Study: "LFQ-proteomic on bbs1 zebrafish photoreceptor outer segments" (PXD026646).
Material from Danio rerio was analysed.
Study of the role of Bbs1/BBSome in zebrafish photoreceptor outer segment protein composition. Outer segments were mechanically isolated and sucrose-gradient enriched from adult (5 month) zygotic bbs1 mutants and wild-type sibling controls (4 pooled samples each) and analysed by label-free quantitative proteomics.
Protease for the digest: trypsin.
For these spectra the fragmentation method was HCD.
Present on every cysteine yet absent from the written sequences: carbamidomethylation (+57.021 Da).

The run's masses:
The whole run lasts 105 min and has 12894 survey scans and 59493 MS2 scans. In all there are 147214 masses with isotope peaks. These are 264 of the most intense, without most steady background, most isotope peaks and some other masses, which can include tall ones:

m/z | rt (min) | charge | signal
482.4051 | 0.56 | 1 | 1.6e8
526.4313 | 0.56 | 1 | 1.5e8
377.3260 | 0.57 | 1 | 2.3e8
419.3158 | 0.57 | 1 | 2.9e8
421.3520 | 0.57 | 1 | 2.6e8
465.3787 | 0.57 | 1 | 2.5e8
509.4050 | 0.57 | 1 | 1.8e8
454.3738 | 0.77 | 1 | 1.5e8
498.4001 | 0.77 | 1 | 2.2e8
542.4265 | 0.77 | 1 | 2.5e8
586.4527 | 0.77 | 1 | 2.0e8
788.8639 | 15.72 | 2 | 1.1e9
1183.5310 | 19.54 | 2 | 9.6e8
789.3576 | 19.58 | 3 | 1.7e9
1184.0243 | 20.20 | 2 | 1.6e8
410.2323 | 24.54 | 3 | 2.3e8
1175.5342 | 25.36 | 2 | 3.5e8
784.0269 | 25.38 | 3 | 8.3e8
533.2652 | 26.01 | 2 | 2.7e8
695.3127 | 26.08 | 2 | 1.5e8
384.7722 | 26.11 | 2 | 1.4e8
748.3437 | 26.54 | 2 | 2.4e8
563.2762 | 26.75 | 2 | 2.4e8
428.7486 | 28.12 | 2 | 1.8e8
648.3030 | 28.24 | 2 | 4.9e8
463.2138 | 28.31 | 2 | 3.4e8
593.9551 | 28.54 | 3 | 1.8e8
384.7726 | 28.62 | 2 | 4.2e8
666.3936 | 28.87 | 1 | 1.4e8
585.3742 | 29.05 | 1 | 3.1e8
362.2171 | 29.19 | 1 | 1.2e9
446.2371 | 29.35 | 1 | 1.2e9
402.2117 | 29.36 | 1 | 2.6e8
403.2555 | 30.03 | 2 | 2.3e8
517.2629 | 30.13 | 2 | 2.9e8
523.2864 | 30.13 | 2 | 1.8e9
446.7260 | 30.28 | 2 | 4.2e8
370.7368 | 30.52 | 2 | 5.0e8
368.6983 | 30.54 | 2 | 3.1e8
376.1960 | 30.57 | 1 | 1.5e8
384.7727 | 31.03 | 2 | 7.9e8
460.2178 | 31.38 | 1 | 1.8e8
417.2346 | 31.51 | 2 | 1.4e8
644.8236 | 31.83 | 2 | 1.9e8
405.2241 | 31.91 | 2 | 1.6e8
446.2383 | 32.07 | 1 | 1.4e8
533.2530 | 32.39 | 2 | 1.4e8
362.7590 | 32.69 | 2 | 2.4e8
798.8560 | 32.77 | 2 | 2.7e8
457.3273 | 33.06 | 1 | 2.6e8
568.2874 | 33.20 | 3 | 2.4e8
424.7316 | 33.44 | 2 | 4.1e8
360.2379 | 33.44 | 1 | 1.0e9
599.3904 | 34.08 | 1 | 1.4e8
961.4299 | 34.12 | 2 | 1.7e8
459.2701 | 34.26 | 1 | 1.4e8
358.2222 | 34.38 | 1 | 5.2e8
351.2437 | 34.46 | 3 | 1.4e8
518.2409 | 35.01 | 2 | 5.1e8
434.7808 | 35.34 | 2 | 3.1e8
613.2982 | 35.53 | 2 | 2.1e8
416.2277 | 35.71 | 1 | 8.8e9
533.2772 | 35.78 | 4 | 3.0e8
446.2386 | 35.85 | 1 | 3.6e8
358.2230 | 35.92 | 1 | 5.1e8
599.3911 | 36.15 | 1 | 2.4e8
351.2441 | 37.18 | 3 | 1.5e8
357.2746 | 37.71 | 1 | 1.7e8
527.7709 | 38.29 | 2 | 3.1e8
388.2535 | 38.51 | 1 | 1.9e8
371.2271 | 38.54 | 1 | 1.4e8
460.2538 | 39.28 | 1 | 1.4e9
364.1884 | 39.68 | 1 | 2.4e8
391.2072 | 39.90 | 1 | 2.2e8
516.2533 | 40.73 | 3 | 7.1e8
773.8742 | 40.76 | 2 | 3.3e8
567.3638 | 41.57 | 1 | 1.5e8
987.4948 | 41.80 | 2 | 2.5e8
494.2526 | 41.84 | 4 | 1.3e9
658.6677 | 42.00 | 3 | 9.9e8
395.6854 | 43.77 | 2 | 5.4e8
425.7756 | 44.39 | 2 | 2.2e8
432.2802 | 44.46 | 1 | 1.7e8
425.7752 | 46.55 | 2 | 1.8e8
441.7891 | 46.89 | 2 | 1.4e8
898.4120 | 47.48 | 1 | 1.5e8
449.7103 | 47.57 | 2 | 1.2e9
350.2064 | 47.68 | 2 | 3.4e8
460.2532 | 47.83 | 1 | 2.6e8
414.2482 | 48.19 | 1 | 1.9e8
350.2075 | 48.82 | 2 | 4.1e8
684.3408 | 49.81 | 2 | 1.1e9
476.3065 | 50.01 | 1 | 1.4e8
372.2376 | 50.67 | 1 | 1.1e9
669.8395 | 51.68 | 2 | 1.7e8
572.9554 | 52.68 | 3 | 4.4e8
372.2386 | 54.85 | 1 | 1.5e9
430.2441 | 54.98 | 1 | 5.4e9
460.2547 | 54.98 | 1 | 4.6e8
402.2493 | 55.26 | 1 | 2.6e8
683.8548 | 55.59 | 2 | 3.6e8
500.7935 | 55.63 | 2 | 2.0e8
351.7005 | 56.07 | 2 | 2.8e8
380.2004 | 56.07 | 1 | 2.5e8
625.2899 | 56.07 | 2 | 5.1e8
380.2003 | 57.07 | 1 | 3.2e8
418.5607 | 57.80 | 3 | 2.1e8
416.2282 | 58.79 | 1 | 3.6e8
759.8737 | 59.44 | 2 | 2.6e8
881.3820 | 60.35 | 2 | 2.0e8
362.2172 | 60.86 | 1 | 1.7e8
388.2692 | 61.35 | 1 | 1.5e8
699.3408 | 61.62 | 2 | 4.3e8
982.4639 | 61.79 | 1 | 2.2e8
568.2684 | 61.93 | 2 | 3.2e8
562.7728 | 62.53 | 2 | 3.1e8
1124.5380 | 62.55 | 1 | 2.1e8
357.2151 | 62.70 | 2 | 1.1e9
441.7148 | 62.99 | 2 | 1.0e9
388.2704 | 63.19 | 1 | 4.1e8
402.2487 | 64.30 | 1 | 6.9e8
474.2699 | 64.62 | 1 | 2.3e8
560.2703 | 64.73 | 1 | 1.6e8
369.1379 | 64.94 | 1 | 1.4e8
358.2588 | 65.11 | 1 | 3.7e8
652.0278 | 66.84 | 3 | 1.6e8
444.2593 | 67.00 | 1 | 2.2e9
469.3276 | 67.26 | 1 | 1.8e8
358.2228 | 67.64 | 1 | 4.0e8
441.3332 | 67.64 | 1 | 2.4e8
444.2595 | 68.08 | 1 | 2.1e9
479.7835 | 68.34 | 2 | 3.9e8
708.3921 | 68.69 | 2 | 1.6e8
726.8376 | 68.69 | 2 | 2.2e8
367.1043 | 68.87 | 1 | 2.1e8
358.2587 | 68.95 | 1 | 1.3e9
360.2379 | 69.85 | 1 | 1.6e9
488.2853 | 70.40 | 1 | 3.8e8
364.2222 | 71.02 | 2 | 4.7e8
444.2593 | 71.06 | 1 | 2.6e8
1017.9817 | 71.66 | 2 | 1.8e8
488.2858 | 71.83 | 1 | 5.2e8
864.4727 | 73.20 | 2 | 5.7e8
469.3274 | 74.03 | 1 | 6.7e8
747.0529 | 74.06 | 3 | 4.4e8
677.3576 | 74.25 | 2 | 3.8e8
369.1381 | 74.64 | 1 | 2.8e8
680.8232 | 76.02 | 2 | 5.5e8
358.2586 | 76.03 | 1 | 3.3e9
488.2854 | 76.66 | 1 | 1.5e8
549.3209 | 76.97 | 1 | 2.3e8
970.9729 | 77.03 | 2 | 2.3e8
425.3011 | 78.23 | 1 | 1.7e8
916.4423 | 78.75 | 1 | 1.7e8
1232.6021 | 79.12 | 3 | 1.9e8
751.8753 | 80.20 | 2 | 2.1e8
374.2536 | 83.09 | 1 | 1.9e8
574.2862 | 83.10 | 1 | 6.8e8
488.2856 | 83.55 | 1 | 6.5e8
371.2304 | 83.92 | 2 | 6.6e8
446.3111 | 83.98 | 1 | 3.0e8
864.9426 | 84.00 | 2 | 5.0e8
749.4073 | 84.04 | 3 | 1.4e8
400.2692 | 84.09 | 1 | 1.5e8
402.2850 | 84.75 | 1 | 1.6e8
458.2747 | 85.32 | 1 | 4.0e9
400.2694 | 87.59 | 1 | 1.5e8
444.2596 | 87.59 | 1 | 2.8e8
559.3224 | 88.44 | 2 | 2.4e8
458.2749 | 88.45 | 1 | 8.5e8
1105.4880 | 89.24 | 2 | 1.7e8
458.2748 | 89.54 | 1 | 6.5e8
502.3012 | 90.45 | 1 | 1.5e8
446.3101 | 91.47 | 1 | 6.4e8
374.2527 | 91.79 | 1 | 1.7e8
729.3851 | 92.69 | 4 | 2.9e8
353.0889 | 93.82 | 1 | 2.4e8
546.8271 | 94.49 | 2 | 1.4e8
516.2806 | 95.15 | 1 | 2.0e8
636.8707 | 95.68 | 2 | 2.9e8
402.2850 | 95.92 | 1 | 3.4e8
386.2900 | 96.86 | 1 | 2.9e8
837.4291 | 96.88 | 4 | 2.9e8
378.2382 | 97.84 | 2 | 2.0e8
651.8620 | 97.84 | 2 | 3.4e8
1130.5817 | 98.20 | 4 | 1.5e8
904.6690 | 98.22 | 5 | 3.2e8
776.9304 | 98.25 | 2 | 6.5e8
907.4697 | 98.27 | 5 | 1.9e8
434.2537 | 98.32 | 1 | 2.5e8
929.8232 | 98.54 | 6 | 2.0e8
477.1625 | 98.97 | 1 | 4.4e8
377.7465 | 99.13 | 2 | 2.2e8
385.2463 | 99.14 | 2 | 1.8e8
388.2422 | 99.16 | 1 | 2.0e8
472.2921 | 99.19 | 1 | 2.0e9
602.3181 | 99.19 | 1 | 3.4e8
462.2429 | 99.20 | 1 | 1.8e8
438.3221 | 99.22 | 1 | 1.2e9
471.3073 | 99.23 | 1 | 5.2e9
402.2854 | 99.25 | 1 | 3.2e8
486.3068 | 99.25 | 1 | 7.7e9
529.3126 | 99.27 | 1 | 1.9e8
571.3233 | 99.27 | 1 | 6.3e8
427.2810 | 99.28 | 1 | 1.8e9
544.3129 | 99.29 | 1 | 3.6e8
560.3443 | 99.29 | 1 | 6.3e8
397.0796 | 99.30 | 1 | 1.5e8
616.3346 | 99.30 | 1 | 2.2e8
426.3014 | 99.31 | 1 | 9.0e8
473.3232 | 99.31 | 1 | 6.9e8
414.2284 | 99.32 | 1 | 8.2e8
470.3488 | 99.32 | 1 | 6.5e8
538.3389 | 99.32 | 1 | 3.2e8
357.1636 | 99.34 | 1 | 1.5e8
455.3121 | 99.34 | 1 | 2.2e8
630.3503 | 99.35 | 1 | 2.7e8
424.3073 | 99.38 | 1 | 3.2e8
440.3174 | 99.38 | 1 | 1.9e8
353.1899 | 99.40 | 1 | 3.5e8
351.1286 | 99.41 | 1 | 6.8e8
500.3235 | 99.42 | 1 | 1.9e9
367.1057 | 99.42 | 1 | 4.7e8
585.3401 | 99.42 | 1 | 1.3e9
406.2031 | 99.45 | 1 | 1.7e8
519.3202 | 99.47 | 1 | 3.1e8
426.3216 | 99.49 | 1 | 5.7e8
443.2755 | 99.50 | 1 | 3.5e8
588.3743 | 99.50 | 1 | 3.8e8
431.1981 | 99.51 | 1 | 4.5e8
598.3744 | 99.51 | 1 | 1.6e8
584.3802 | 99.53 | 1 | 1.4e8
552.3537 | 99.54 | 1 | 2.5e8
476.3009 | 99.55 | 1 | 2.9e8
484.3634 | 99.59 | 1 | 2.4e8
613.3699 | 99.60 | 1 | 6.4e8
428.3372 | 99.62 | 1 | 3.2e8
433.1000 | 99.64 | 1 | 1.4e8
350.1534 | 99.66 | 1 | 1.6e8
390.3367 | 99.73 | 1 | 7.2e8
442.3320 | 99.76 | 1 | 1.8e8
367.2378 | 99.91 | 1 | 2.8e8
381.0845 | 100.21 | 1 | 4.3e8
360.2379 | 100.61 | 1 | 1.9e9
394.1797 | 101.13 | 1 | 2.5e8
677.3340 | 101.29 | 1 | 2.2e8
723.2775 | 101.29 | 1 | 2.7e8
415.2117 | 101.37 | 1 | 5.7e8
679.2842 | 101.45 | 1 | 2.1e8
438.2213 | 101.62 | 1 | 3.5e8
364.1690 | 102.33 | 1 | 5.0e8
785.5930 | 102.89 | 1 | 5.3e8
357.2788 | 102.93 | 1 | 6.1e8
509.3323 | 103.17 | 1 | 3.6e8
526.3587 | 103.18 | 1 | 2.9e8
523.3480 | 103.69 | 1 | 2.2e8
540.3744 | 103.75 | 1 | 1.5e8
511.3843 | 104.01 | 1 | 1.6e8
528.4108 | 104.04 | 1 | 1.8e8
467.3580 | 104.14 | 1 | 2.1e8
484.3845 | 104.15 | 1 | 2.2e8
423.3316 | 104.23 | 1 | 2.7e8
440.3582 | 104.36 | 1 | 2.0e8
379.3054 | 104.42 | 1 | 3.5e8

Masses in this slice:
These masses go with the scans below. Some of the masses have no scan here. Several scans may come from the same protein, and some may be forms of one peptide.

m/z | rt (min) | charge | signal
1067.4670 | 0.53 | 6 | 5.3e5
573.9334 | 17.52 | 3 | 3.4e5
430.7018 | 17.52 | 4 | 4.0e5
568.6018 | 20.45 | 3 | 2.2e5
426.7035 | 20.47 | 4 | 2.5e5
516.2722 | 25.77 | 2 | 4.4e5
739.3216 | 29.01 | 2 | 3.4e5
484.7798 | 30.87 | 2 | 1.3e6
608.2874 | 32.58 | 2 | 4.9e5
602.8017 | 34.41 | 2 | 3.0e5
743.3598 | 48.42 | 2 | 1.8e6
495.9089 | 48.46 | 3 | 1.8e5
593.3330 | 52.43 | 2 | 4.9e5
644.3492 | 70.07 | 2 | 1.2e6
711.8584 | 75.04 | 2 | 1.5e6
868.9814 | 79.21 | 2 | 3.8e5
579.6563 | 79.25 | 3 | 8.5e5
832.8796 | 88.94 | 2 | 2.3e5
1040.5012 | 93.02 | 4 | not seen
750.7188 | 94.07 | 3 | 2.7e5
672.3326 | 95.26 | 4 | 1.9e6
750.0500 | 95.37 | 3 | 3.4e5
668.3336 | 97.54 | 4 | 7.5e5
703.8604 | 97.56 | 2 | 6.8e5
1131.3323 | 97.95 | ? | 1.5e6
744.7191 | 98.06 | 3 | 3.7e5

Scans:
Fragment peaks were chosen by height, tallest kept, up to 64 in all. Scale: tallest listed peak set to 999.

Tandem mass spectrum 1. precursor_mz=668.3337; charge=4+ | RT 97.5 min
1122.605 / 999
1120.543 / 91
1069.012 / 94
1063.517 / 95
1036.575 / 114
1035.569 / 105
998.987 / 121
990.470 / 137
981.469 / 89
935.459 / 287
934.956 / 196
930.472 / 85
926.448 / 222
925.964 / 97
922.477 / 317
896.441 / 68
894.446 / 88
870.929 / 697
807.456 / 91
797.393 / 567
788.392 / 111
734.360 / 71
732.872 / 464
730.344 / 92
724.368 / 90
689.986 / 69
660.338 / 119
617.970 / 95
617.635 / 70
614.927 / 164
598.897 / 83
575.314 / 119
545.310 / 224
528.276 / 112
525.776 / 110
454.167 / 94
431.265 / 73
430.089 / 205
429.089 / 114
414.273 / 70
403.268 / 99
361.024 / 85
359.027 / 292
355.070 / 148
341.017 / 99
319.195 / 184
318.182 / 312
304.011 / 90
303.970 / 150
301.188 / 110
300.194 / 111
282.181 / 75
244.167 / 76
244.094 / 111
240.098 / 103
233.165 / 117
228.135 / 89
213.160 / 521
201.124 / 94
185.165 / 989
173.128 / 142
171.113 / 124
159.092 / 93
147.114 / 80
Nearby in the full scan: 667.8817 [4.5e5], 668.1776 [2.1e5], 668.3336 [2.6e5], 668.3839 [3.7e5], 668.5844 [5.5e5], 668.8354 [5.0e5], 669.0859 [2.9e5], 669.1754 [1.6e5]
Proposed sequence: LGFLNEQQFEEWVRPHDMLGPK (very strong)
Peak identities:
1122.605 / 999 "?"
1120.543 / 91 "y(18)++"
1069.012 / 94 "?"
1063.517 / 95 "b(17)++"
1036.575 / 114 "?"
1035.569 / 105 "?"
998.987 / 121 "y(16)++"
990.470 / 137 "y(16)-NH3++"
981.469 / 89 "?"
935.459 / 287 "y(15)++ isotope"
934.956 / 196 "y(15)++"
930.472 / 85 "b(8)"
926.448 / 222 "y(15)-NH3++"
925.964 / 97 "y(15)-H2O++"
922.477 / 317 "?"
896.441 / 68 "?"
894.446 / 88 "y(8)"
870.929 / 697 "y(14)++"
807.456 / 91 "?"
797.393 / 567 "y(7)"
788.392 / 111 "y(13)-H2O++"
734.360 / 71 "?"
732.872 / 464 "y(12)++"
730.344 / 92 "?"
724.368 / 90 "y(12)-NH3++"
689.986 / 69 "?"
660.338 / 119 "y(6)"
617.970 / 95 "?"
617.635 / 70 "?"
614.927 / 164 "?"
598.897 / 83 "?"
575.314 / 119 "y(10)++"
545.310 / 224 "b(5)"
528.276 / 112 "b(5)-NH3"
525.776 / 110 "y(9)++"
454.167 / 94 "?"
431.265 / 73 "b(4)"
430.089 / 205 "?"
429.089 / 114 "?"
414.273 / 70 "y(4)"
403.268 / 99 "a(4)"
361.024 / 85 "?"
359.027 / 292 "?"
355.070 / 148 "?"
341.017 / 99 "?"
319.195 / 184 "?"
318.182 / 312 "b(3)"
304.011 / 90 "?"
303.970 / 150 "?"
301.188 / 110 "y(3)"
300.194 / 111 "?"
282.181 / 75 "?"
244.167 / 76 "y(2)"
244.094 / 111 "int. NE"
240.098 / 103 "?"
233.165 / 117 "?"
228.135 / 89 "int. LN"
213.160 / 521 "?"
201.124 / 94 "?"
185.165 / 989 "?"
173.128 / 142 "?"
171.113 / 124 "b(2)"
159.092 / 93 "immonium W"
147.114 / 80 "y(1)"
Probable co-eluting peptide: LVSLDEFLVATK/2 at m/z 667.88, with b(2) 213.160, b(3) 300.194, y(3) 319.195, y(9) 1035.569, y(10) 1122.605

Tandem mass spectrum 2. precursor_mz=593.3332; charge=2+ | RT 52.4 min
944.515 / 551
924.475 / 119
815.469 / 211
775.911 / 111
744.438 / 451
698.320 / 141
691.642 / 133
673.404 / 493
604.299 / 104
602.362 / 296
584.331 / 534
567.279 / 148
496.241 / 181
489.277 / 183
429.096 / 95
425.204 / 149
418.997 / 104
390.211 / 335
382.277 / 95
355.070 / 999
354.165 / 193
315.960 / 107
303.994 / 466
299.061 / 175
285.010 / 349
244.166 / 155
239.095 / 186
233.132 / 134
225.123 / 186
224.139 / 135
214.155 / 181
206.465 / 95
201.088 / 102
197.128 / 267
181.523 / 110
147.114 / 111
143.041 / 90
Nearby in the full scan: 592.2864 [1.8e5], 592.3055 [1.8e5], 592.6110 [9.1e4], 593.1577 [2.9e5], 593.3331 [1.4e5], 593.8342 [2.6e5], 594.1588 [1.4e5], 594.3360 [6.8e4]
Proposed sequence: QLEAAALVSQR (very strong)
Peak identities:
944.515 / 551 "y(9)"
924.475 / 119 "?"
815.469 / 211 "y(8)"
775.911 / 111 "?"
744.438 / 451 "y(7)"
698.320 / 141 "?"
691.642 / 133 "?"
673.404 / 493 "y(6)"
604.299 / 104 "?"
602.362 / 296 "y(5)"
584.331 / 534 "p-H2O++"
567.279 / 148 "b(6)-NH3"
496.241 / 181 "b(5)-NH3"
489.277 / 183 "y(4)"
429.096 / 95 "?"
425.204 / 149 "b(4)-NH3"
418.997 / 104 "?"
390.211 / 335 "y(3)"
382.277 / 95 "?"
355.070 / 999 "?"
354.165 / 193 "b(3)-NH3"
315.960 / 107 "?"
303.994 / 466 "?"
299.061 / 175 "?"
285.010 / 349 "?"
244.166 / 155 "?"
239.095 / 186 "?"
233.132 / 134 "?"
225.123 / 186 "b(2)-NH3"
224.139 / 135 "b(2)-H2O"
214.155 / 181 "a(2)"
206.465 / 95 "?"
201.088 / 102 "int. EA"
197.128 / 267 "?"
181.523 / 110 "?"
147.114 / 111 "?"
143.041 / 90 "?"

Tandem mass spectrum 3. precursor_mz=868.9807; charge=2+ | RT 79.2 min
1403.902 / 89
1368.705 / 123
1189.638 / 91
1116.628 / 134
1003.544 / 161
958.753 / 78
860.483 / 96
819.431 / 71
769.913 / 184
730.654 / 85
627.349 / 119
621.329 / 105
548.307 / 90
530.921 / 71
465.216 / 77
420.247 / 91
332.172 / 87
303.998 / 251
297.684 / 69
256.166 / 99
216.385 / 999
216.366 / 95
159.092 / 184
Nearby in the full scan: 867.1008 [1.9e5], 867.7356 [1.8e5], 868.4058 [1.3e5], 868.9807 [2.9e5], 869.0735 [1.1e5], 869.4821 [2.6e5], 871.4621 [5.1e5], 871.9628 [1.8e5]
Proposed sequence: VVGIDHIDQLVQSSVK (very strong)
Peak identities:
1403.902 / 89 "?"
1368.705 / 123 "y(12)"
1189.638 / 91 "b(11)"
1116.628 / 134 "y(10)"
1003.544 / 161 "y(9)"
958.753 / 78 "?"
860.483 / 96 "p-NH3++"
819.431 / 71 "y(15)++"
769.913 / 184 "y(14)++"
730.654 / 85 "?"
627.349 / 119 "y(11)++"
621.329 / 105 "b(6)"
548.307 / 90 "y(5)"
530.921 / 71 "?"
465.216 / 77 "?"
420.247 / 91 "y(4)"
332.172 / 87 "?"
303.998 / 251 "?"
297.684 / 69 "?"
256.166 / 99 "b(3)"
216.385 / 999 "?"
216.366 / 95 "?"
159.092 / 184 "?"

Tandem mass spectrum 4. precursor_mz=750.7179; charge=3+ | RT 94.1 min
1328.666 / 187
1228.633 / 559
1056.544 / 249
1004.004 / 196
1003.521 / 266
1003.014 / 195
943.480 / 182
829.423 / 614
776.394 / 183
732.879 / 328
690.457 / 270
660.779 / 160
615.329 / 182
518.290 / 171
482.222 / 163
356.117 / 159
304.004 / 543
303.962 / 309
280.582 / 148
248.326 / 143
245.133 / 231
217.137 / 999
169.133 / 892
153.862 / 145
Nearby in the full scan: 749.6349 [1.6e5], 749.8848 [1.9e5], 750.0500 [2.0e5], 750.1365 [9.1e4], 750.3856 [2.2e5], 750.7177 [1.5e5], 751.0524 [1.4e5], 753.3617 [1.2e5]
Proposed sequence: LMSESLM[+15.9949]LVTALNPHIGYDK selected as M+2 (strong)
Peak identities:
1328.666 / 187 "?"
1228.633 / 559 "y(11)"
1056.544 / 249 "y(9)"
1004.004 / 196 "?"
1003.521 / 266 "?"
1003.014 / 195 "?"
943.480 / 182 "y(8)"
829.423 / 614 "y(7)"
776.394 / 183 "?"
732.879 / 328 "?"
690.457 / 270 "?"
660.779 / 160 "?"
615.329 / 182 "?"
518.290 / 171 "?"
482.222 / 163 "y(4)"
356.117 / 159 "?"
304.004 / 543 "?"
303.962 / 309 "?"
280.582 / 148 "?"
248.326 / 143 "?"
245.133 / 231 "b(2)"
217.137 / 999 "a(2)"
169.133 / 892 "?"
153.862 / 145 "?"

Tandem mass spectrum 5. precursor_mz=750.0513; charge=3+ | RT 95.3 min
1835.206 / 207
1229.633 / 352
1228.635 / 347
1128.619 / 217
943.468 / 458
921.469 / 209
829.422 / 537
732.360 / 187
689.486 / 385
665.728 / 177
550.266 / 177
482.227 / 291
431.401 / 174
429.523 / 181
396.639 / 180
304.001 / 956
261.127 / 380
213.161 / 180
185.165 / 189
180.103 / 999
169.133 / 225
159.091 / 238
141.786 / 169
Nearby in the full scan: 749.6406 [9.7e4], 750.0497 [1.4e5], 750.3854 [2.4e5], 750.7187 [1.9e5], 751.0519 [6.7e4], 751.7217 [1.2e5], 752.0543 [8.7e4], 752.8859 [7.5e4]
Proposed sequence: LM[+15.9949]SESLMLVTALNPHIGYDK (strong)
Peak identities:
1835.206 / 207 "?"
1229.633 / 352 "y(11) isotope"
1228.635 / 347 "y(11)"
1128.619 / 217 "?"
943.468 / 458 "y(8)"
921.469 / 209 "?"
829.422 / 537 "y(7)"
732.360 / 187 "y(6)"
689.486 / 385 "?"
665.728 / 177 "?"
550.266 / 177 "?"
482.227 / 291 "y(4)"
431.401 / 174 "?"
429.523 / 181 "?"
396.639 / 180 "?"
304.001 / 956 "?"
261.127 / 380 "b(2)"
213.161 / 180 "?"
185.165 / 189 "?"
180.103 / 999 "?"
169.133 / 225 "?"
159.091 / 238 "?"
141.786 / 169 "?"

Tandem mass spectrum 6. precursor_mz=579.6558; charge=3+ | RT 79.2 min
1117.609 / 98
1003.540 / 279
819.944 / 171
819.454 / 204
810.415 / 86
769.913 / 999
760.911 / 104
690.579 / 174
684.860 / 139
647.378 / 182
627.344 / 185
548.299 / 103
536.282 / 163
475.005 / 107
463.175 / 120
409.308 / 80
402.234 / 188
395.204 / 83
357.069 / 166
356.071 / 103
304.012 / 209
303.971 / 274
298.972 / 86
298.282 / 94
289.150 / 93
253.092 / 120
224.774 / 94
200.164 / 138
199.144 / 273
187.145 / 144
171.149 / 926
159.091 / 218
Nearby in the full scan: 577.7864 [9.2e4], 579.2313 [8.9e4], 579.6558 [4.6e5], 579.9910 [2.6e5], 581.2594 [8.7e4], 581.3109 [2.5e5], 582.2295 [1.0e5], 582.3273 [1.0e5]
The same neutral mass as scan 3, in a different charge state and at about the same time. Recurring here: scan 3's y(5), y(9), y(11)++ and y(14)++.
Proposed sequence: VVGIDHIDQLVQSSVK (strong)
Peak identities:
1117.609 / 98 "?"
1003.540 / 279 "y(9)"
819.944 / 171 "?"
819.454 / 204 "y(15)++"
810.415 / 86 "?"
769.913 / 999 "y(14)++"
760.911 / 104 "y(14)-H2O++"
690.579 / 174 "?"
684.860 / 139 "y(12)++"
647.378 / 182 "y(6)"
627.344 / 185 "y(11)++"
548.299 / 103 "y(5)"
536.282 / 163 "?"
475.005 / 107 "?"
463.175 / 120 "?"
409.308 / 80 "?"
402.234 / 188 "y(4)-H2O"
395.204 / 83 "?"
357.069 / 166 "?"
356.071 / 103 "?"
304.012 / 209 "?"
303.971 / 274 "?"
298.972 / 86 "?"
298.282 / 94 "?"
289.150 / 93 "?"
253.092 / 120 "int. DH"
224.774 / 94 "?"
200.164 / 138 "?"
199.144 / 273 "b(2)"
187.145 / 144 "?"
171.149 / 926 "a(2)"
159.091 / 218 "?"

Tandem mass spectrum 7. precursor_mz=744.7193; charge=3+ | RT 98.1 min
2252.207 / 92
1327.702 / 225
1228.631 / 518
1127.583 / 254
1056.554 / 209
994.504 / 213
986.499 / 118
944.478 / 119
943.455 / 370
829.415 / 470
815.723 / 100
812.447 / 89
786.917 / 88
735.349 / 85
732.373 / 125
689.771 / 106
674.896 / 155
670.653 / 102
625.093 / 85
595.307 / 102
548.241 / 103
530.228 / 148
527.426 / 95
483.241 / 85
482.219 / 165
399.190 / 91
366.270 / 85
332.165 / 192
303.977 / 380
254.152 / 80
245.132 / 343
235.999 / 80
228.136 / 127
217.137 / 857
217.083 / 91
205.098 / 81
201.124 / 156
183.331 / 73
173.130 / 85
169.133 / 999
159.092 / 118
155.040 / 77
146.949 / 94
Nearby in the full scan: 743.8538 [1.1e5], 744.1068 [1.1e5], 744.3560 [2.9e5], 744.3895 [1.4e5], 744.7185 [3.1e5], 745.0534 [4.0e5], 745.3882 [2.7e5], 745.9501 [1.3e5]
Against scan 5, this peptide measures about 16.00 Da lighter. The peaks in common include that scan's y(4), y(6), y(7), y(8) and y(11). Shifted by that mass: that scan's b(2) to 245.132.
Proposed sequence: LMSESLMLVTALNPHIGYDK (very strong)
Peak identities:
2252.207 / 92 "?"
1327.702 / 225 "y(12)"
1228.631 / 518 "y(11)"
1127.583 / 254 "y(10)"
1056.554 / 209 "y(9)"
994.504 / 213 "y(18)++"
986.499 / 118 "b(9)-H2O"
944.478 / 119 "?"
943.455 / 370 "y(8)"
829.415 / 470 "y(7)"
815.723 / 100 "?"
812.447 / 89 "?"
786.917 / 88 "?"
735.349 / 85 "?"
732.373 / 125 "y(6)"
689.771 / 106 "?"
674.896 / 155 "?"
670.653 / 102 "?"
625.093 / 85 "?"
595.307 / 102 "y(5)"
548.241 / 103 "b(5)"
530.228 / 148 "b(5)-H2O"
527.426 / 95 "?"
483.241 / 85 "?"
482.219 / 165 "y(4)"
399.190 / 91 "?"
366.270 / 85 "?"
332.165 / 192 "b(3)"
303.977 / 380 "?"
254.152 / 80 "?"
245.132 / 343 "b(2)"
235.999 / 80 "?"
228.136 / 127 "int. LN"
217.137 / 857 "a(2)"
217.083 / 91 "int. SE"
205.098 / 81 "?"
201.124 / 156 "int. SL"
183.331 / 73 "?"
173.130 / 85 "int. SL-CO"
169.133 / 999 "?"
159.092 / 118 "?"
155.040 / 77 "?"
146.949 / 94 "?"

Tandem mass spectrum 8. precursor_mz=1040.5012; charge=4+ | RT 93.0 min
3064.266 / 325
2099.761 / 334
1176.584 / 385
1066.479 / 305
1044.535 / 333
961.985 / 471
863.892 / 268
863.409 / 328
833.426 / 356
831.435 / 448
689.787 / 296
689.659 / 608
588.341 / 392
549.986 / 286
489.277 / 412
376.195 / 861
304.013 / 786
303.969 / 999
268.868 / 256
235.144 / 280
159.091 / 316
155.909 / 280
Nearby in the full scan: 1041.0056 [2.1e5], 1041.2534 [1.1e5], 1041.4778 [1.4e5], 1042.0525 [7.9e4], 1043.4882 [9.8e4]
Proposed sequence: AADEVESGKLDDHFPLVVWQTGSGTQTNMNVNEVISNR selected as M+1 (weak)
Peak identities:
3064.266 / 325 "?"
2099.761 / 334 "?"
1176.584 / 385 "?"
1066.479 / 305 "?"
1044.535 / 333 "y(9)"
961.985 / 471 "b(18)++"
863.892 / 268 "?"
863.409 / 328 "?"
833.426 / 356 "?"
831.435 / 448 "y(7)"
689.787 / 296 "?"
689.659 / 608 "?"
588.341 / 392 "y(5)"
549.986 / 286 "?"
489.277 / 412 "y(4)"
376.195 / 861 "y(3)"
304.013 / 786 "?"
303.969 / 999 "?"
268.868 / 256 "?"
235.144 / 280 "?"
159.091 / 316 "immonium W"
155.909 / 280 "?"

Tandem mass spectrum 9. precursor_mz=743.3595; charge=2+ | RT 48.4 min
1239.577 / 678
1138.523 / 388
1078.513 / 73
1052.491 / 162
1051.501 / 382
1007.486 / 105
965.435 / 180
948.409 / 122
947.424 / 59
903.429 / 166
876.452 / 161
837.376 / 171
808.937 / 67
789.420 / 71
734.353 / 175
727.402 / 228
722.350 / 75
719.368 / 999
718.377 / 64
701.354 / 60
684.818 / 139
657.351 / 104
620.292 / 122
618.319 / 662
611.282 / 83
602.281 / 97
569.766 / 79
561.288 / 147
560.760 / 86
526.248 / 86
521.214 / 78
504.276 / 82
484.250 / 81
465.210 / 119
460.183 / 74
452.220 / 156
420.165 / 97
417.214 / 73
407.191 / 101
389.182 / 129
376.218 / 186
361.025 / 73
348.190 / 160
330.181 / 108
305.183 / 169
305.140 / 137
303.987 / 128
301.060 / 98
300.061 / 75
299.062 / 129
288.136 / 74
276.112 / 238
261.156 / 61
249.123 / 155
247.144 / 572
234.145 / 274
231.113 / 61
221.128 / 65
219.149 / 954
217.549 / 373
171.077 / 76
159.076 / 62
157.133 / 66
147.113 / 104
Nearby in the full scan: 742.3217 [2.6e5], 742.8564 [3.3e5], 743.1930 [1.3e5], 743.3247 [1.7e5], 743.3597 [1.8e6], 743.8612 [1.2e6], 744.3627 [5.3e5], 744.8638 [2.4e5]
Proposed sequence: GTFTIQDTGVGM[+15.9949]NK selected as M+1 (strong)
Peak identities:
1239.577 / 678 "?"
1138.523 / 388 "?"
1078.513 / 73 "y(10)"
1052.491 / 162 "?"
1051.501 / 382 "?"
1007.486 / 105 "?"
965.435 / 180 "y(9)"
948.409 / 122 "y(9)-NH3"
947.424 / 59 "y(9)-H2O"
903.429 / 166 "b(9)-H2O"
876.452 / 161 "?"
837.376 / 171 "y(8)"
808.937 / 67 "?"
789.420 / 71 "?"
734.353 / 175 "?"
727.402 / 228 "?"
722.350 / 75 "y(7)"
719.368 / 999 "?"
718.377 / 64 "?"
701.354 / 60 "?"
684.818 / 139 "?"
657.351 / 104 "?"
620.292 / 122 "?"
618.319 / 662 "?"
611.282 / 83 "?"
602.281 / 97 "?"
569.766 / 79 "?"
561.288 / 147 "?"
560.760 / 86 "?"
526.248 / 86 "?"
521.214 / 78 "?"
504.276 / 82 "?"
484.250 / 81 "?"
465.210 / 119 "y(4)"
460.183 / 74 "?"
452.220 / 156 "?"
420.165 / 97 "?"
417.214 / 73 "?"
407.191 / 101 "b(4)"
389.182 / 129 "b(4)-H2O"
376.218 / 186 "?"
361.025 / 73 "?"
348.190 / 160 "?"
330.181 / 108 "?"
305.183 / 169 "?"
305.140 / 137 "?"
303.987 / 128 "?"
301.060 / 98 "?"
300.061 / 75 "?"
299.062 / 129 "?"
288.136 / 74 "b(3)-H2O"
276.112 / 238 "?"
261.156 / 61 "y(2)"
249.123 / 155 "?"
247.144 / 572 "?"
234.145 / 274 "?"
231.113 / 61 "?"
221.128 / 65 "?"
219.149 / 954 "?"
217.549 / 373 "?"
171.077 / 76 "?"
159.076 / 62 "b(2)"
157.133 / 66 "?"
147.113 / 104 "y(1)"

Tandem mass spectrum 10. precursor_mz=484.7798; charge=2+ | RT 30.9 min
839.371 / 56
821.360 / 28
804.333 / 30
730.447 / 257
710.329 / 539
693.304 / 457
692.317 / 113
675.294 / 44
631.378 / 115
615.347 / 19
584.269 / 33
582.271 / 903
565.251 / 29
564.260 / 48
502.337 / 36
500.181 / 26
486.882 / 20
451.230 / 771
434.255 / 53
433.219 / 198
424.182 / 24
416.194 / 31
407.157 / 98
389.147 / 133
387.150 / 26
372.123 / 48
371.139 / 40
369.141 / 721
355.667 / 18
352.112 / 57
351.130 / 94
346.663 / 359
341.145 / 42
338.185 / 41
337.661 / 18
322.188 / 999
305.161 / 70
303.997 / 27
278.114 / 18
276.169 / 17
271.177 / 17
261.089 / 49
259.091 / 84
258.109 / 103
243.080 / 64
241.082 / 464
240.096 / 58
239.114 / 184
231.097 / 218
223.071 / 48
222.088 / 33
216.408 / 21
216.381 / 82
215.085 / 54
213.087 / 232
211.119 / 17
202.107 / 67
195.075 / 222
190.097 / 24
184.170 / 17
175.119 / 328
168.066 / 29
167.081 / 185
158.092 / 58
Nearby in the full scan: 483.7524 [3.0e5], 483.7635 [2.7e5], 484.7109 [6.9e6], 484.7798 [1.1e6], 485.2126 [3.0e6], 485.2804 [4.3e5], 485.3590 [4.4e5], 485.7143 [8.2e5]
Proposed sequence: THVELITR (strong)
Peak identities:
839.371 / 56 "?"
821.360 / 28 "?"
804.333 / 30 "?"
730.447 / 257 "y(6)"
710.329 / 539 "?"
693.304 / 457 "?"
692.317 / 113 "?"
675.294 / 44 "?"
631.378 / 115 "y(5)"
615.347 / 19 "?"
584.269 / 33 "?"
582.271 / 903 "?"
565.251 / 29 "?"
564.260 / 48 "?"
502.337 / 36 "y(4)"
500.181 / 26 "?"
486.882 / 20 "?"
451.230 / 771 "?"
434.255 / 53 "y(7)++"
433.219 / 198 "?"
424.182 / 24 "?"
416.194 / 31 "?"
407.157 / 98 "?"
389.147 / 133 "?"
387.150 / 26 "?"
372.123 / 48 "?"
371.139 / 40 "?"
369.141 / 721 "?"
355.667 / 18 "?"
352.112 / 57 "?"
351.130 / 94 "?"
346.663 / 359 "?"
341.145 / 42 "?"
338.185 / 41 "b(3)"
337.661 / 18 "?"
322.188 / 999 "?"
305.161 / 70 "?"
303.997 / 27 "?"
278.114 / 18 "?"
276.169 / 17 "y(2)"
271.177 / 17 "?"
261.089 / 49 "?"
259.091 / 84 "?"
258.109 / 103 "?"
243.080 / 64 "?"
241.082 / 464 "?"
240.096 / 58 "?"
239.114 / 184 "b(2)"
231.097 / 218 "?"
223.071 / 48 "?"
222.088 / 33 "?"
216.408 / 21 "?"
216.381 / 82 "?"
215.085 / 54 "?"
213.087 / 232 "?"
211.119 / 17 "a(2)"
202.107 / 67 "?"
195.075 / 222 "?"
190.097 / 24 "?"
184.170 / 17 "?"
175.119 / 328 "y(1)"
168.066 / 29 "?"
167.081 / 185 "?"
158.092 / 58 "y(1)-NH3"
Probable co-eluting peptide: EEQMEFR/2 at m/z 484.71, with b(2) 259.091, y(2) 322.188, b(3) 387.150, y(3) 451.230, y(4) 582.271, y(5) 710.329, y(6) 839.371

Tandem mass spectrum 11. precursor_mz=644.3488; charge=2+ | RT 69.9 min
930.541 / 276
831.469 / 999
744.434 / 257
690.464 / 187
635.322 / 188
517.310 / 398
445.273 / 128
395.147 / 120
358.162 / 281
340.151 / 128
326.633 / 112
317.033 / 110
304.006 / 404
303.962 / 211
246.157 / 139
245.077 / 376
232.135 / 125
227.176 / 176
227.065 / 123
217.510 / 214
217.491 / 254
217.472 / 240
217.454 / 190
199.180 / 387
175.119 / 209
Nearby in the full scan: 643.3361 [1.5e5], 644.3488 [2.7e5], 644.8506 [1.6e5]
Proposed sequence: EDLVSNLGTIAR (very strong)
Peak identities:
930.541 / 276 "y(9)"
831.469 / 999 "y(8)"
744.434 / 257 "y(7)"
690.464 / 187 "?"
635.322 / 188 "?"
517.310 / 398 "y(5)"
445.273 / 128 "?"
395.147 / 120 "?"
358.162 / 281 "b(3)"
340.151 / 128 "b(3)-H2O"
326.633 / 112 "?"
317.033 / 110 "?"
304.006 / 404 "?"
303.962 / 211 "?"
246.157 / 139 "y(2)"
245.077 / 376 "b(2)"
232.135 / 125 "?"
227.176 / 176 "?"
227.065 / 123 "b(2)-H2O"
217.510 / 214 "?"
217.491 / 254 "?"
217.472 / 240 "?"
217.454 / 190 "?"
199.180 / 387 "?"
175.119 / 209 "y(1)"

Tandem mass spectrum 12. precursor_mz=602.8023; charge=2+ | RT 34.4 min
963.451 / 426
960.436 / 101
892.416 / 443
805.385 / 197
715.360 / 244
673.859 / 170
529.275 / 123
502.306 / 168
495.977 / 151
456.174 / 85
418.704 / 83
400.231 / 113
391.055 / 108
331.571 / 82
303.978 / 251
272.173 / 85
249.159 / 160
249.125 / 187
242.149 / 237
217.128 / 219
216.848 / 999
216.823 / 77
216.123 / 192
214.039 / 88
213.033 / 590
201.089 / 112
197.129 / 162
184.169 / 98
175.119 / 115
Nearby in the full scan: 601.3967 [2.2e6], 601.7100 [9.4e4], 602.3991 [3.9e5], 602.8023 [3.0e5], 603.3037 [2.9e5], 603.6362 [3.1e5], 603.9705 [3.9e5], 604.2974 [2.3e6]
Proposed sequence: AAVASFEEQPR (very strong)
Peak identities:
963.451 / 426 "y(8)"
960.436 / 101 "?"
892.416 / 443 "y(7)"
805.385 / 197 "b(8)"
715.360 / 244 "?"
673.859 / 170 "?"
529.275 / 123 "y(4)"
502.306 / 168 "?"
495.977 / 151 "?"
456.174 / 85 "?"
418.704 / 83 "?"
400.231 / 113 "y(3)"
391.055 / 108 "?"
331.571 / 82 "?"
303.978 / 251 "?"
272.173 / 85 "y(2)"
249.159 / 160 "?"
249.125 / 187 "?"
242.149 / 237 "b(3)"
217.128 / 219 "?"
216.848 / 999 "?"
216.823 / 77 "?"
216.123 / 192 "?"
214.039 / 88 "?"
213.033 / 590 "?"
201.089 / 112 "?"
197.129 / 162 "?"
184.169 / 98 "?"
175.119 / 115 "y(1)"

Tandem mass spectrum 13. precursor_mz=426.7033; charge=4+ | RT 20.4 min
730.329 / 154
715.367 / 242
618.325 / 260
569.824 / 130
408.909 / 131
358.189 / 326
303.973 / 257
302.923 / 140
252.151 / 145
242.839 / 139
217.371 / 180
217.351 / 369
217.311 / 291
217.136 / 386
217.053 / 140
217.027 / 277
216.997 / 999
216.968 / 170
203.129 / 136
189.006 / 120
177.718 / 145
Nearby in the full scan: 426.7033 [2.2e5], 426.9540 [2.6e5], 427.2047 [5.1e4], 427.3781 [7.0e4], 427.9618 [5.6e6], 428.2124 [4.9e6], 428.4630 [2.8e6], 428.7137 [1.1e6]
Proposed sequence: MLGGEEEKDPDAERK (strong)
Peak identities:
730.329 / 154 "y(13)++"
715.367 / 242 "y(6)"
618.325 / 260 "y(5)"
569.824 / 130 "?"
408.909 / 131 "?"
358.189 / 326 "y(6)++"
303.973 / 257 "?"
302.923 / 140 "?"
252.151 / 145 "y(4)++"
242.839 / 139 "?"
217.371 / 180 "?"
217.351 / 369 "?"
217.311 / 291 "?"
217.136 / 386 "a(2)"
217.053 / 140 "?"
217.027 / 277 "?"
216.997 / 999 "?"
216.968 / 170 "?"
203.129 / 136 "?"
189.006 / 120 "?"
177.718 / 145 "?"

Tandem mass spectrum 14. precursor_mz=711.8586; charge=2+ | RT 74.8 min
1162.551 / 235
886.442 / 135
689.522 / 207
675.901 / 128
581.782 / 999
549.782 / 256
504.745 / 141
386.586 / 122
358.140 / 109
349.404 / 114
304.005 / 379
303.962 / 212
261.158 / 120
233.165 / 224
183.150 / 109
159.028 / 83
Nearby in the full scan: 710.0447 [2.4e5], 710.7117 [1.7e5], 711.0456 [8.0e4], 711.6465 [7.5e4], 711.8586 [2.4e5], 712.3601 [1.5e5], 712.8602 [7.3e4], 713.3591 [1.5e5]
Proposed sequence: FLPGPLQDM[+15.9949]FNK (strong)
Peak identities:
1162.551 / 235 "b(10)"
886.442 / 135 "?"
689.522 / 207 "?"
675.901 / 128 "?"
581.782 / 999 "y(10)++"
549.782 / 256 "y(10)-CH4SO++"
504.745 / 141 "y(8)++"
386.586 / 122 "?"
358.140 / 109 "?"
349.404 / 114 "?"
304.005 / 379 "?"
303.962 / 212 "?"
261.158 / 120 "b(2)"
233.165 / 224 "a(2)"
183.150 / 109 "?"
159.028 / 83 "?"

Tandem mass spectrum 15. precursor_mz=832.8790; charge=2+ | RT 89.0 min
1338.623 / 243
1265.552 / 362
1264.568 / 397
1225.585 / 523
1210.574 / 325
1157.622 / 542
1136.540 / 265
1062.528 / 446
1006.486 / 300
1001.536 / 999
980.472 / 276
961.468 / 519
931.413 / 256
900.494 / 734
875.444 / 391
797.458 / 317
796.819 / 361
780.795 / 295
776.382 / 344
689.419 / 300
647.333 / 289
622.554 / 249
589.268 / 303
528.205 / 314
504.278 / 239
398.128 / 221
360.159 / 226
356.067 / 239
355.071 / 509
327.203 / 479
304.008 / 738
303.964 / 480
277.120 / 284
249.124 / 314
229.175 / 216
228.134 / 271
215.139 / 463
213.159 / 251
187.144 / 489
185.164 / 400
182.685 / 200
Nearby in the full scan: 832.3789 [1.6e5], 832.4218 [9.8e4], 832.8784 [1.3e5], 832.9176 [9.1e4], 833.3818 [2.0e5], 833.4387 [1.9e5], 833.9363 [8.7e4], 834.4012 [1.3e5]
Proposed sequence: GDGGLEEMVEELNSGK selected as M+1 (strong)
Peak identities:
1338.623 / 243 "?"
1265.552 / 362 "?"
1264.568 / 397 "y(11)"
1225.585 / 523 "?"
1210.574 / 325 "?"
1157.622 / 542 "?"
1136.540 / 265 "?"
1062.528 / 446 "?"
1006.486 / 300 "y(9)"
1001.536 / 999 "?"
980.472 / 276 "?"
961.468 / 519 "?"
931.413 / 256 "?"
900.494 / 734 "?"
875.444 / 391 "y(8)"
797.458 / 317 "?"
796.819 / 361 "?"
780.795 / 295 "?"
776.382 / 344 "y(7)"
689.419 / 300 "?"
647.333 / 289 "y(6)"
622.554 / 249 "?"
589.268 / 303 "?"
528.205 / 314 "?"
504.278 / 239 "?"
398.128 / 221 "?"
360.159 / 226 "?"
356.067 / 239 "?"
355.071 / 509 "?"
327.203 / 479 "?"
304.008 / 738 "?"
303.964 / 480 "?"
277.120 / 284 "?"
249.124 / 314 "?"
229.175 / 216 "?"
228.134 / 271 "?"
215.139 / 463 "?"
213.159 / 251 "?"
187.144 / 489 "?"
185.164 / 400 "?"
182.685 / 200 "?"

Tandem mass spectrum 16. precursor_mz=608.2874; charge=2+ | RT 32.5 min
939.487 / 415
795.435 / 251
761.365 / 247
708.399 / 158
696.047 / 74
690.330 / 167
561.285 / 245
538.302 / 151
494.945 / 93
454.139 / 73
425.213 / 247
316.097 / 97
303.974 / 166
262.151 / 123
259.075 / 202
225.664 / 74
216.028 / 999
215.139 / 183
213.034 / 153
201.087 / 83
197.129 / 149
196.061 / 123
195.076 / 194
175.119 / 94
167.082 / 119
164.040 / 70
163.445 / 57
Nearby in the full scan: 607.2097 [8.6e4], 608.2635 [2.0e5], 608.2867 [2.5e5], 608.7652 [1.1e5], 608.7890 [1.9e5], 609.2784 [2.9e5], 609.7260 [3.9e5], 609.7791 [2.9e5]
Proposed sequence: EM[+15.9949]GSSVALYSR (very strong)
Peak identities:
939.487 / 415 "y(9)"
795.435 / 251 "y(7)"
761.365 / 247 "?"
708.399 / 158 "y(6)"
696.047 / 74 "?"
690.330 / 167 "?"
561.285 / 245 "?"
538.302 / 151 "y(4)"
494.945 / 93 "?"
454.139 / 73 "?"
425.213 / 247 "y(3)"
316.097 / 97 "b(3)-H2O"
303.974 / 166 "?"
262.151 / 123 "y(2)"
259.075 / 202 "b(2)-H2O"
225.664 / 74 "?"
216.028 / 999 "?"
215.139 / 183 "?"
213.034 / 153 "?"
201.087 / 83 "?"
197.129 / 149 "?"
196.061 / 123 "?"
195.076 / 194 "?"
175.119 / 94 "y(1)"
167.082 / 119 "?"
164.040 / 70 "?"
163.445 / 57 "?"

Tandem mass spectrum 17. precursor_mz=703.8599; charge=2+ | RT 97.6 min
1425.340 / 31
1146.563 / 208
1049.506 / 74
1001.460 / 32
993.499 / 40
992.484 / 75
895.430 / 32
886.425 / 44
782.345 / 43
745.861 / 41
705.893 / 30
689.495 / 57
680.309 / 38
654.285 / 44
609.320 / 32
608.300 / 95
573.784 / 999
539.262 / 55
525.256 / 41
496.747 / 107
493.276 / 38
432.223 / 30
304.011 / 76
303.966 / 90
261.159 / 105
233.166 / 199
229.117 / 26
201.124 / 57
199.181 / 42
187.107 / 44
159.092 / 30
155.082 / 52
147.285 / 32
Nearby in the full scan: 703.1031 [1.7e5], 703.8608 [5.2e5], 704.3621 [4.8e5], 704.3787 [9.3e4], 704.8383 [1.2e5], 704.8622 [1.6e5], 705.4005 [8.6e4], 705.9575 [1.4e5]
Compared with scan 14, this peptide measures about 16.00 Da lighter. Recurring here: scan 14's b(2). Shifted by that mass, divided by the ion's charge: scan 14's b(10) to 1146.563, y(8)++ to 496.747, y(10)++ to 573.784.
Proposed sequence: FLPGPLQDMFNK (very strong)
Peak identities:
1425.340 / 31 "?"
1146.563 / 208 "b(10)"
1049.506 / 74 "y(9)"
1001.460 / 32 "?"
993.499 / 40 "?"
992.484 / 75 "y(8)"
895.430 / 32 "y(7)"
886.425 / 44 "?"
782.345 / 43 "y(6)"
745.861 / 41 "?"
705.893 / 30 "?"
689.495 / 57 "?"
680.309 / 38 "?"
654.285 / 44 "y(5)"
609.320 / 32 "?"
608.300 / 95 "int. PGPLQD"
573.784 / 999 "y(10)++"
539.262 / 55 "y(4)"
525.256 / 41 "y(9)++"
496.747 / 107 "y(8)++"
493.276 / 38 "int. PGPLQ"
432.223 / 30 "?"
304.011 / 76 "?"
303.966 / 90 "?"
261.159 / 105 "b(2)"
233.166 / 199 "a(2)"
229.117 / 26 "?"
201.124 / 57 "?"
199.181 / 42 "?"
187.107 / 44 "?"
159.092 / 30 "?"
155.082 / 52 "int. PG"
147.285 / 32 "?"

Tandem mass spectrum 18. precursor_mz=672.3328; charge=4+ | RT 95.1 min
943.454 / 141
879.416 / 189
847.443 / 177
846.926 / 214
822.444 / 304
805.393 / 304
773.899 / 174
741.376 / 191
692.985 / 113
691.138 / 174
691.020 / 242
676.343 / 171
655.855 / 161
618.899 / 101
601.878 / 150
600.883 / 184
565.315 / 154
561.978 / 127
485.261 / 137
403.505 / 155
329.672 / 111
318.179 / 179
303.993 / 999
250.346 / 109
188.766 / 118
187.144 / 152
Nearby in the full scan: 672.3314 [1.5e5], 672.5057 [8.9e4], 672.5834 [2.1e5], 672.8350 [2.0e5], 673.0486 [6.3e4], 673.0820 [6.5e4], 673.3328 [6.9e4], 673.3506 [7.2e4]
Proposed sequence: LGFLNEQQFEEWVRPHDM[+15.9949]LGPK (weak)
Peak identities:
943.454 / 141 "?"
879.416 / 189 "?"
847.443 / 177 "?"
846.926 / 214 "?"
822.444 / 304 "?"
805.393 / 304 "y(13)++"
773.899 / 174 "?"
741.376 / 191 "?"
692.985 / 113 "?"
691.138 / 174 "?"
691.020 / 242 "?"
676.343 / 171 "y(6)"
655.855 / 161 "?"
618.899 / 101 "?"
601.878 / 150 "?"
600.883 / 184 "?"
565.315 / 154 "?"
561.978 / 127 "?"
485.261 / 137 "?"
403.505 / 155 "?"
329.672 / 111 "?"
318.179 / 179 "b(3)"
303.993 / 999 "?"
250.346 / 109 "?"
188.766 / 118 "?"
187.144 / 152 "?"

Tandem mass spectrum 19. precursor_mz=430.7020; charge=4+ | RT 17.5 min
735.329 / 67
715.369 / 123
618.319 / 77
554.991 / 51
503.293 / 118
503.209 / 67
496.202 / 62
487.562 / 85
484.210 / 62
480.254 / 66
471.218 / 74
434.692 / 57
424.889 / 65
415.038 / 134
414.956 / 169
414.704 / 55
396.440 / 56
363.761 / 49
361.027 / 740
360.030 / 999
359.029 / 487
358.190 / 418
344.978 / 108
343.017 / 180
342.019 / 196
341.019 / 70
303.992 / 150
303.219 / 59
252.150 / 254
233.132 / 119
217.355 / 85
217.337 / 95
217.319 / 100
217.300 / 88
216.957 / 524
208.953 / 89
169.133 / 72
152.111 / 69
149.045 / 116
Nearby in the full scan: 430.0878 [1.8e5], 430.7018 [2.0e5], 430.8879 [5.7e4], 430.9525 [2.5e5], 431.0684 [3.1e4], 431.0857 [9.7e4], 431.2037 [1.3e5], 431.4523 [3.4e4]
Compared with scan 13, this peptide measures about 15.99 Da heavier. The peaks in common include scan 13's y(4)++, y(5), y(6) and y(6)++.
Proposed sequence: M[+15.9949]LGGEEEKDPDAERK (strong)
Peak identities:
735.329 / 67 "?"
715.369 / 123 "y(6)"
618.319 / 77 "y(5)"
554.991 / 51 "?"
503.293 / 118 "y(4)"
503.209 / 67 "b(9)++"
496.202 / 62 "?"
487.562 / 85 "?"
484.210 / 62 "?"
480.254 / 66 "?"
471.218 / 74 "?"
434.692 / 57 "?"
424.889 / 65 "?"
415.038 / 134 "?"
414.956 / 169 "?"
414.704 / 55 "p-CH4SO++++"
396.440 / 56 "?"
363.761 / 49 "?"
361.027 / 740 "?"
360.030 / 999 "?"
359.029 / 487 "?"
358.190 / 418 "y(6)++"
344.978 / 108 "?"
343.017 / 180 "?"
342.019 / 196 "?"
341.019 / 70 "?"
303.992 / 150 "?"
303.219 / 59 "y(2)"
252.150 / 254 "y(4)++"
233.132 / 119 "a(2)"
217.355 / 85 "?"
217.337 / 95 "?"
217.319 / 100 "?"
217.300 / 88 "?"
216.957 / 524 "?"
208.953 / 89 "?"
169.133 / 72 "?"
152.111 / 69 "y(2)++"
149.045 / 116 "?"

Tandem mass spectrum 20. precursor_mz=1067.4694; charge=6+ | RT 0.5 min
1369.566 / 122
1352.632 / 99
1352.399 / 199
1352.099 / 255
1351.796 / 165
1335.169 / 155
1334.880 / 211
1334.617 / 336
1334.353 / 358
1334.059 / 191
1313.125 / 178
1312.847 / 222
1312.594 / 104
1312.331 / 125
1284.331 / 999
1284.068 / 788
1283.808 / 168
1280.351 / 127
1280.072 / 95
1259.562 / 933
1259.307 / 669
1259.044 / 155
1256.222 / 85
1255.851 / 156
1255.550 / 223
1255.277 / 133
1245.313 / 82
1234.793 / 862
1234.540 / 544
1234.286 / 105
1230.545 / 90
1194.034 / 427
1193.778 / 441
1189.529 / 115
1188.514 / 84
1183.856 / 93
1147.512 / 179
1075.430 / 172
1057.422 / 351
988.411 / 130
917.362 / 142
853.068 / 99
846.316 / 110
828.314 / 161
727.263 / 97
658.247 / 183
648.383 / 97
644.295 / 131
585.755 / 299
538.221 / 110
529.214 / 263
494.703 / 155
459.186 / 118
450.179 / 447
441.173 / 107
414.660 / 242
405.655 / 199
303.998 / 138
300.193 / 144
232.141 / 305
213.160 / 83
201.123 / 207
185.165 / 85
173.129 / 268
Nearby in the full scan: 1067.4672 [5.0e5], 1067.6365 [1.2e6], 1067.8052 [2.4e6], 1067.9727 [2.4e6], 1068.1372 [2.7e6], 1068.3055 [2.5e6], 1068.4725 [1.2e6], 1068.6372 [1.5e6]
Proposed sequence: no peptide assigned

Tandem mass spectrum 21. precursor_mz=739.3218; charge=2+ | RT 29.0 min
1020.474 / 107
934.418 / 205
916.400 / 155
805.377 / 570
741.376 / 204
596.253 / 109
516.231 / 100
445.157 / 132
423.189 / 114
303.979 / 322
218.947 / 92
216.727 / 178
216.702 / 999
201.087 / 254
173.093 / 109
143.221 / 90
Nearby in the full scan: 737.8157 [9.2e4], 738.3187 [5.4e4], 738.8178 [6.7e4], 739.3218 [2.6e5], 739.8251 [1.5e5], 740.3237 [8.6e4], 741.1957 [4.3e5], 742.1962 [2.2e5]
Proposed sequence: AEEDVEPDAVM[+15.9949]EK (strong)
Peak identities:
1020.474 / 107 "?"
934.418 / 205 "y(8)"
916.400 / 155 "?"
805.377 / 570 "y(7)"
741.376 / 204 "y(7)-CH4SO"
596.253 / 109 "?"
516.231 / 100 "?"
445.157 / 132 "b(4)"
423.189 / 114 "y(3)"
303.979 / 322 "?"
218.947 / 92 "?"
216.727 / 178 "?"
216.702 / 999 "?"
201.087 / 254 "b(2)"
173.093 / 109 "a(2)"
143.221 / 90 "?"

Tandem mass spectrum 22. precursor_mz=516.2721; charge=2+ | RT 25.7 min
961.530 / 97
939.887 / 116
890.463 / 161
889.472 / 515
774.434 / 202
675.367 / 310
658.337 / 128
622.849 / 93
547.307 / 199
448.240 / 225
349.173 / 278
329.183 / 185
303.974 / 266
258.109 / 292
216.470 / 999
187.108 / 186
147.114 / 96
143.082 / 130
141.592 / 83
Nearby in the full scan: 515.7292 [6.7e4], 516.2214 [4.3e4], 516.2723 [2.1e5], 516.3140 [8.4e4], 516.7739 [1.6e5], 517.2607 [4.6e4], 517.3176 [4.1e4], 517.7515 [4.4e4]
Proposed sequence: AADVQVVSDK (very strong)
Peak identities:
961.530 / 97 "?"
939.887 / 116 "?"
890.463 / 161 "?"
889.472 / 515 "y(8)"
774.434 / 202 "y(7)"
675.367 / 310 "y(6)"
658.337 / 128 "y(6)-NH3"
622.849 / 93 "?"
547.307 / 199 "y(5)"
448.240 / 225 "y(4)"
349.173 / 278 "y(3)"
329.183 / 185 "y(6)-H2O++"
303.974 / 266 "?"
258.109 / 292 "b(3)"
216.470 / 999 "?"
187.108 / 186 "int. VS"
147.114 / 96 "y(1)"
143.082 / 130 "b(2)"
141.592 / 83 "?"

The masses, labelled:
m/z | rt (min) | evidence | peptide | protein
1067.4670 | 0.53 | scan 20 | unassigned | -
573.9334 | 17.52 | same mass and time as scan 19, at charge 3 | M[+15.9949]LGGEEEKDPDAERK | cplx1
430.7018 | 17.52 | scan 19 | M[+15.9949]LGGEEEKDPDAERK | cplx1
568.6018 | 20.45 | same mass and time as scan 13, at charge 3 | MLGGEEEKDPDAERK | cplx1
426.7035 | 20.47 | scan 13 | MLGGEEEKDPDAERK | cplx1
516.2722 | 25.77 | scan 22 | AADVQVVSDK | a variant or close relative of dbnlb
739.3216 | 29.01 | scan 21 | AEEDVEPDAVM[+15.9949]EK | dbnlb
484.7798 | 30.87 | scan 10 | THVELITR | pcmtl
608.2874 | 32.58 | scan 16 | EM[+15.9949]GSSVALYSR | trap1
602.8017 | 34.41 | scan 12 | AAVASFEEQPR | dbnlb
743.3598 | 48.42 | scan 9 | GTFTIQDTGVGM[+15.9949]NK selected as M+1 | trap1
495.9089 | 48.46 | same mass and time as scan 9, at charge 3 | GTFTIQDTGVGM[+15.9949]NK selected as M+1 | trap1
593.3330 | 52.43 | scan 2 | QLEAAALVSQR | dbnlb
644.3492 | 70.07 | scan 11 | EDLVSNLGTIAR | trap1
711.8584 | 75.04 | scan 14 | FLPGPLQDM[+15.9949]FNK | cplx1
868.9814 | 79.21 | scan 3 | VVGIDHIDQLVQSSVK | pcmtl
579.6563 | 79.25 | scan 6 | VVGIDHIDQLVQSSVK | pcmtl
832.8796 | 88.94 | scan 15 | GDGGLEEMVEELNSGK selected as M+1 | dbnlb
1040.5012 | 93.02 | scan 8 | AADEVESGKLDDHFPLVVWQTGSGTQTNMNVNEVISNR selected as M+1 (uncertain) | fh, if the peptide is right
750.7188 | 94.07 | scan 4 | LMSESLM[+15.9949]LVTALNPHIGYDK selected as M+2 | fh
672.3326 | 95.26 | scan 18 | LGFLNEQQFEEWVRPHDM[+15.9949]LGPK (uncertain) | fh, if the peptide is right
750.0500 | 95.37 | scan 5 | LM[+15.9949]SESLMLVTALNPHIGYDK | fh
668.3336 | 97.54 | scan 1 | LGFLNEQQFEEWVRPHDMLGPK | fh
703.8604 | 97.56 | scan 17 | FLPGPLQDMFNK | cplx1
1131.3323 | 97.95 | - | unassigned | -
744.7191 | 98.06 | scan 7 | LMSESLMLVTALNPHIGYDK | fh

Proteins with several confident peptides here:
- Scans 1, 4, 5 and 7: 2 peptides of Fumarate hydratase, mitochondrial (fh, Q7SX99). These scans cover residues 447-466 and 488-509 of its 509 residues. Scans 8 and 18 may belong here too.
- Scans 2, 12, 15, 21 and 22: 5 peptides of Drebrin-like b isoform X3 (dbnlb, A0A8M2BES7) or of its close relatives.
- Scans 3, 6 and 10: 2 peptides of L-isoaspartyl protein carboxyl methyltransferase, like isoform X1 (pcmtl, A0AC58HMF8). These scans cover residues 30-37 and 127-142 of its 257 residues.
- Scans 9, 11 and 16: 3 peptides of Heat shock protein 75 kDa, mitochondrial (trap1, A0A2R8RKV0). These scans cover residues 230-255 and 436-446 of its 782 residues.
- Scans 13, 14, 17 and 19: 2 peptides of Complexin-1 (cplx1, A0A8M2BKM7). These scans cover residues 19-33 and 122-133 of its 134 residues.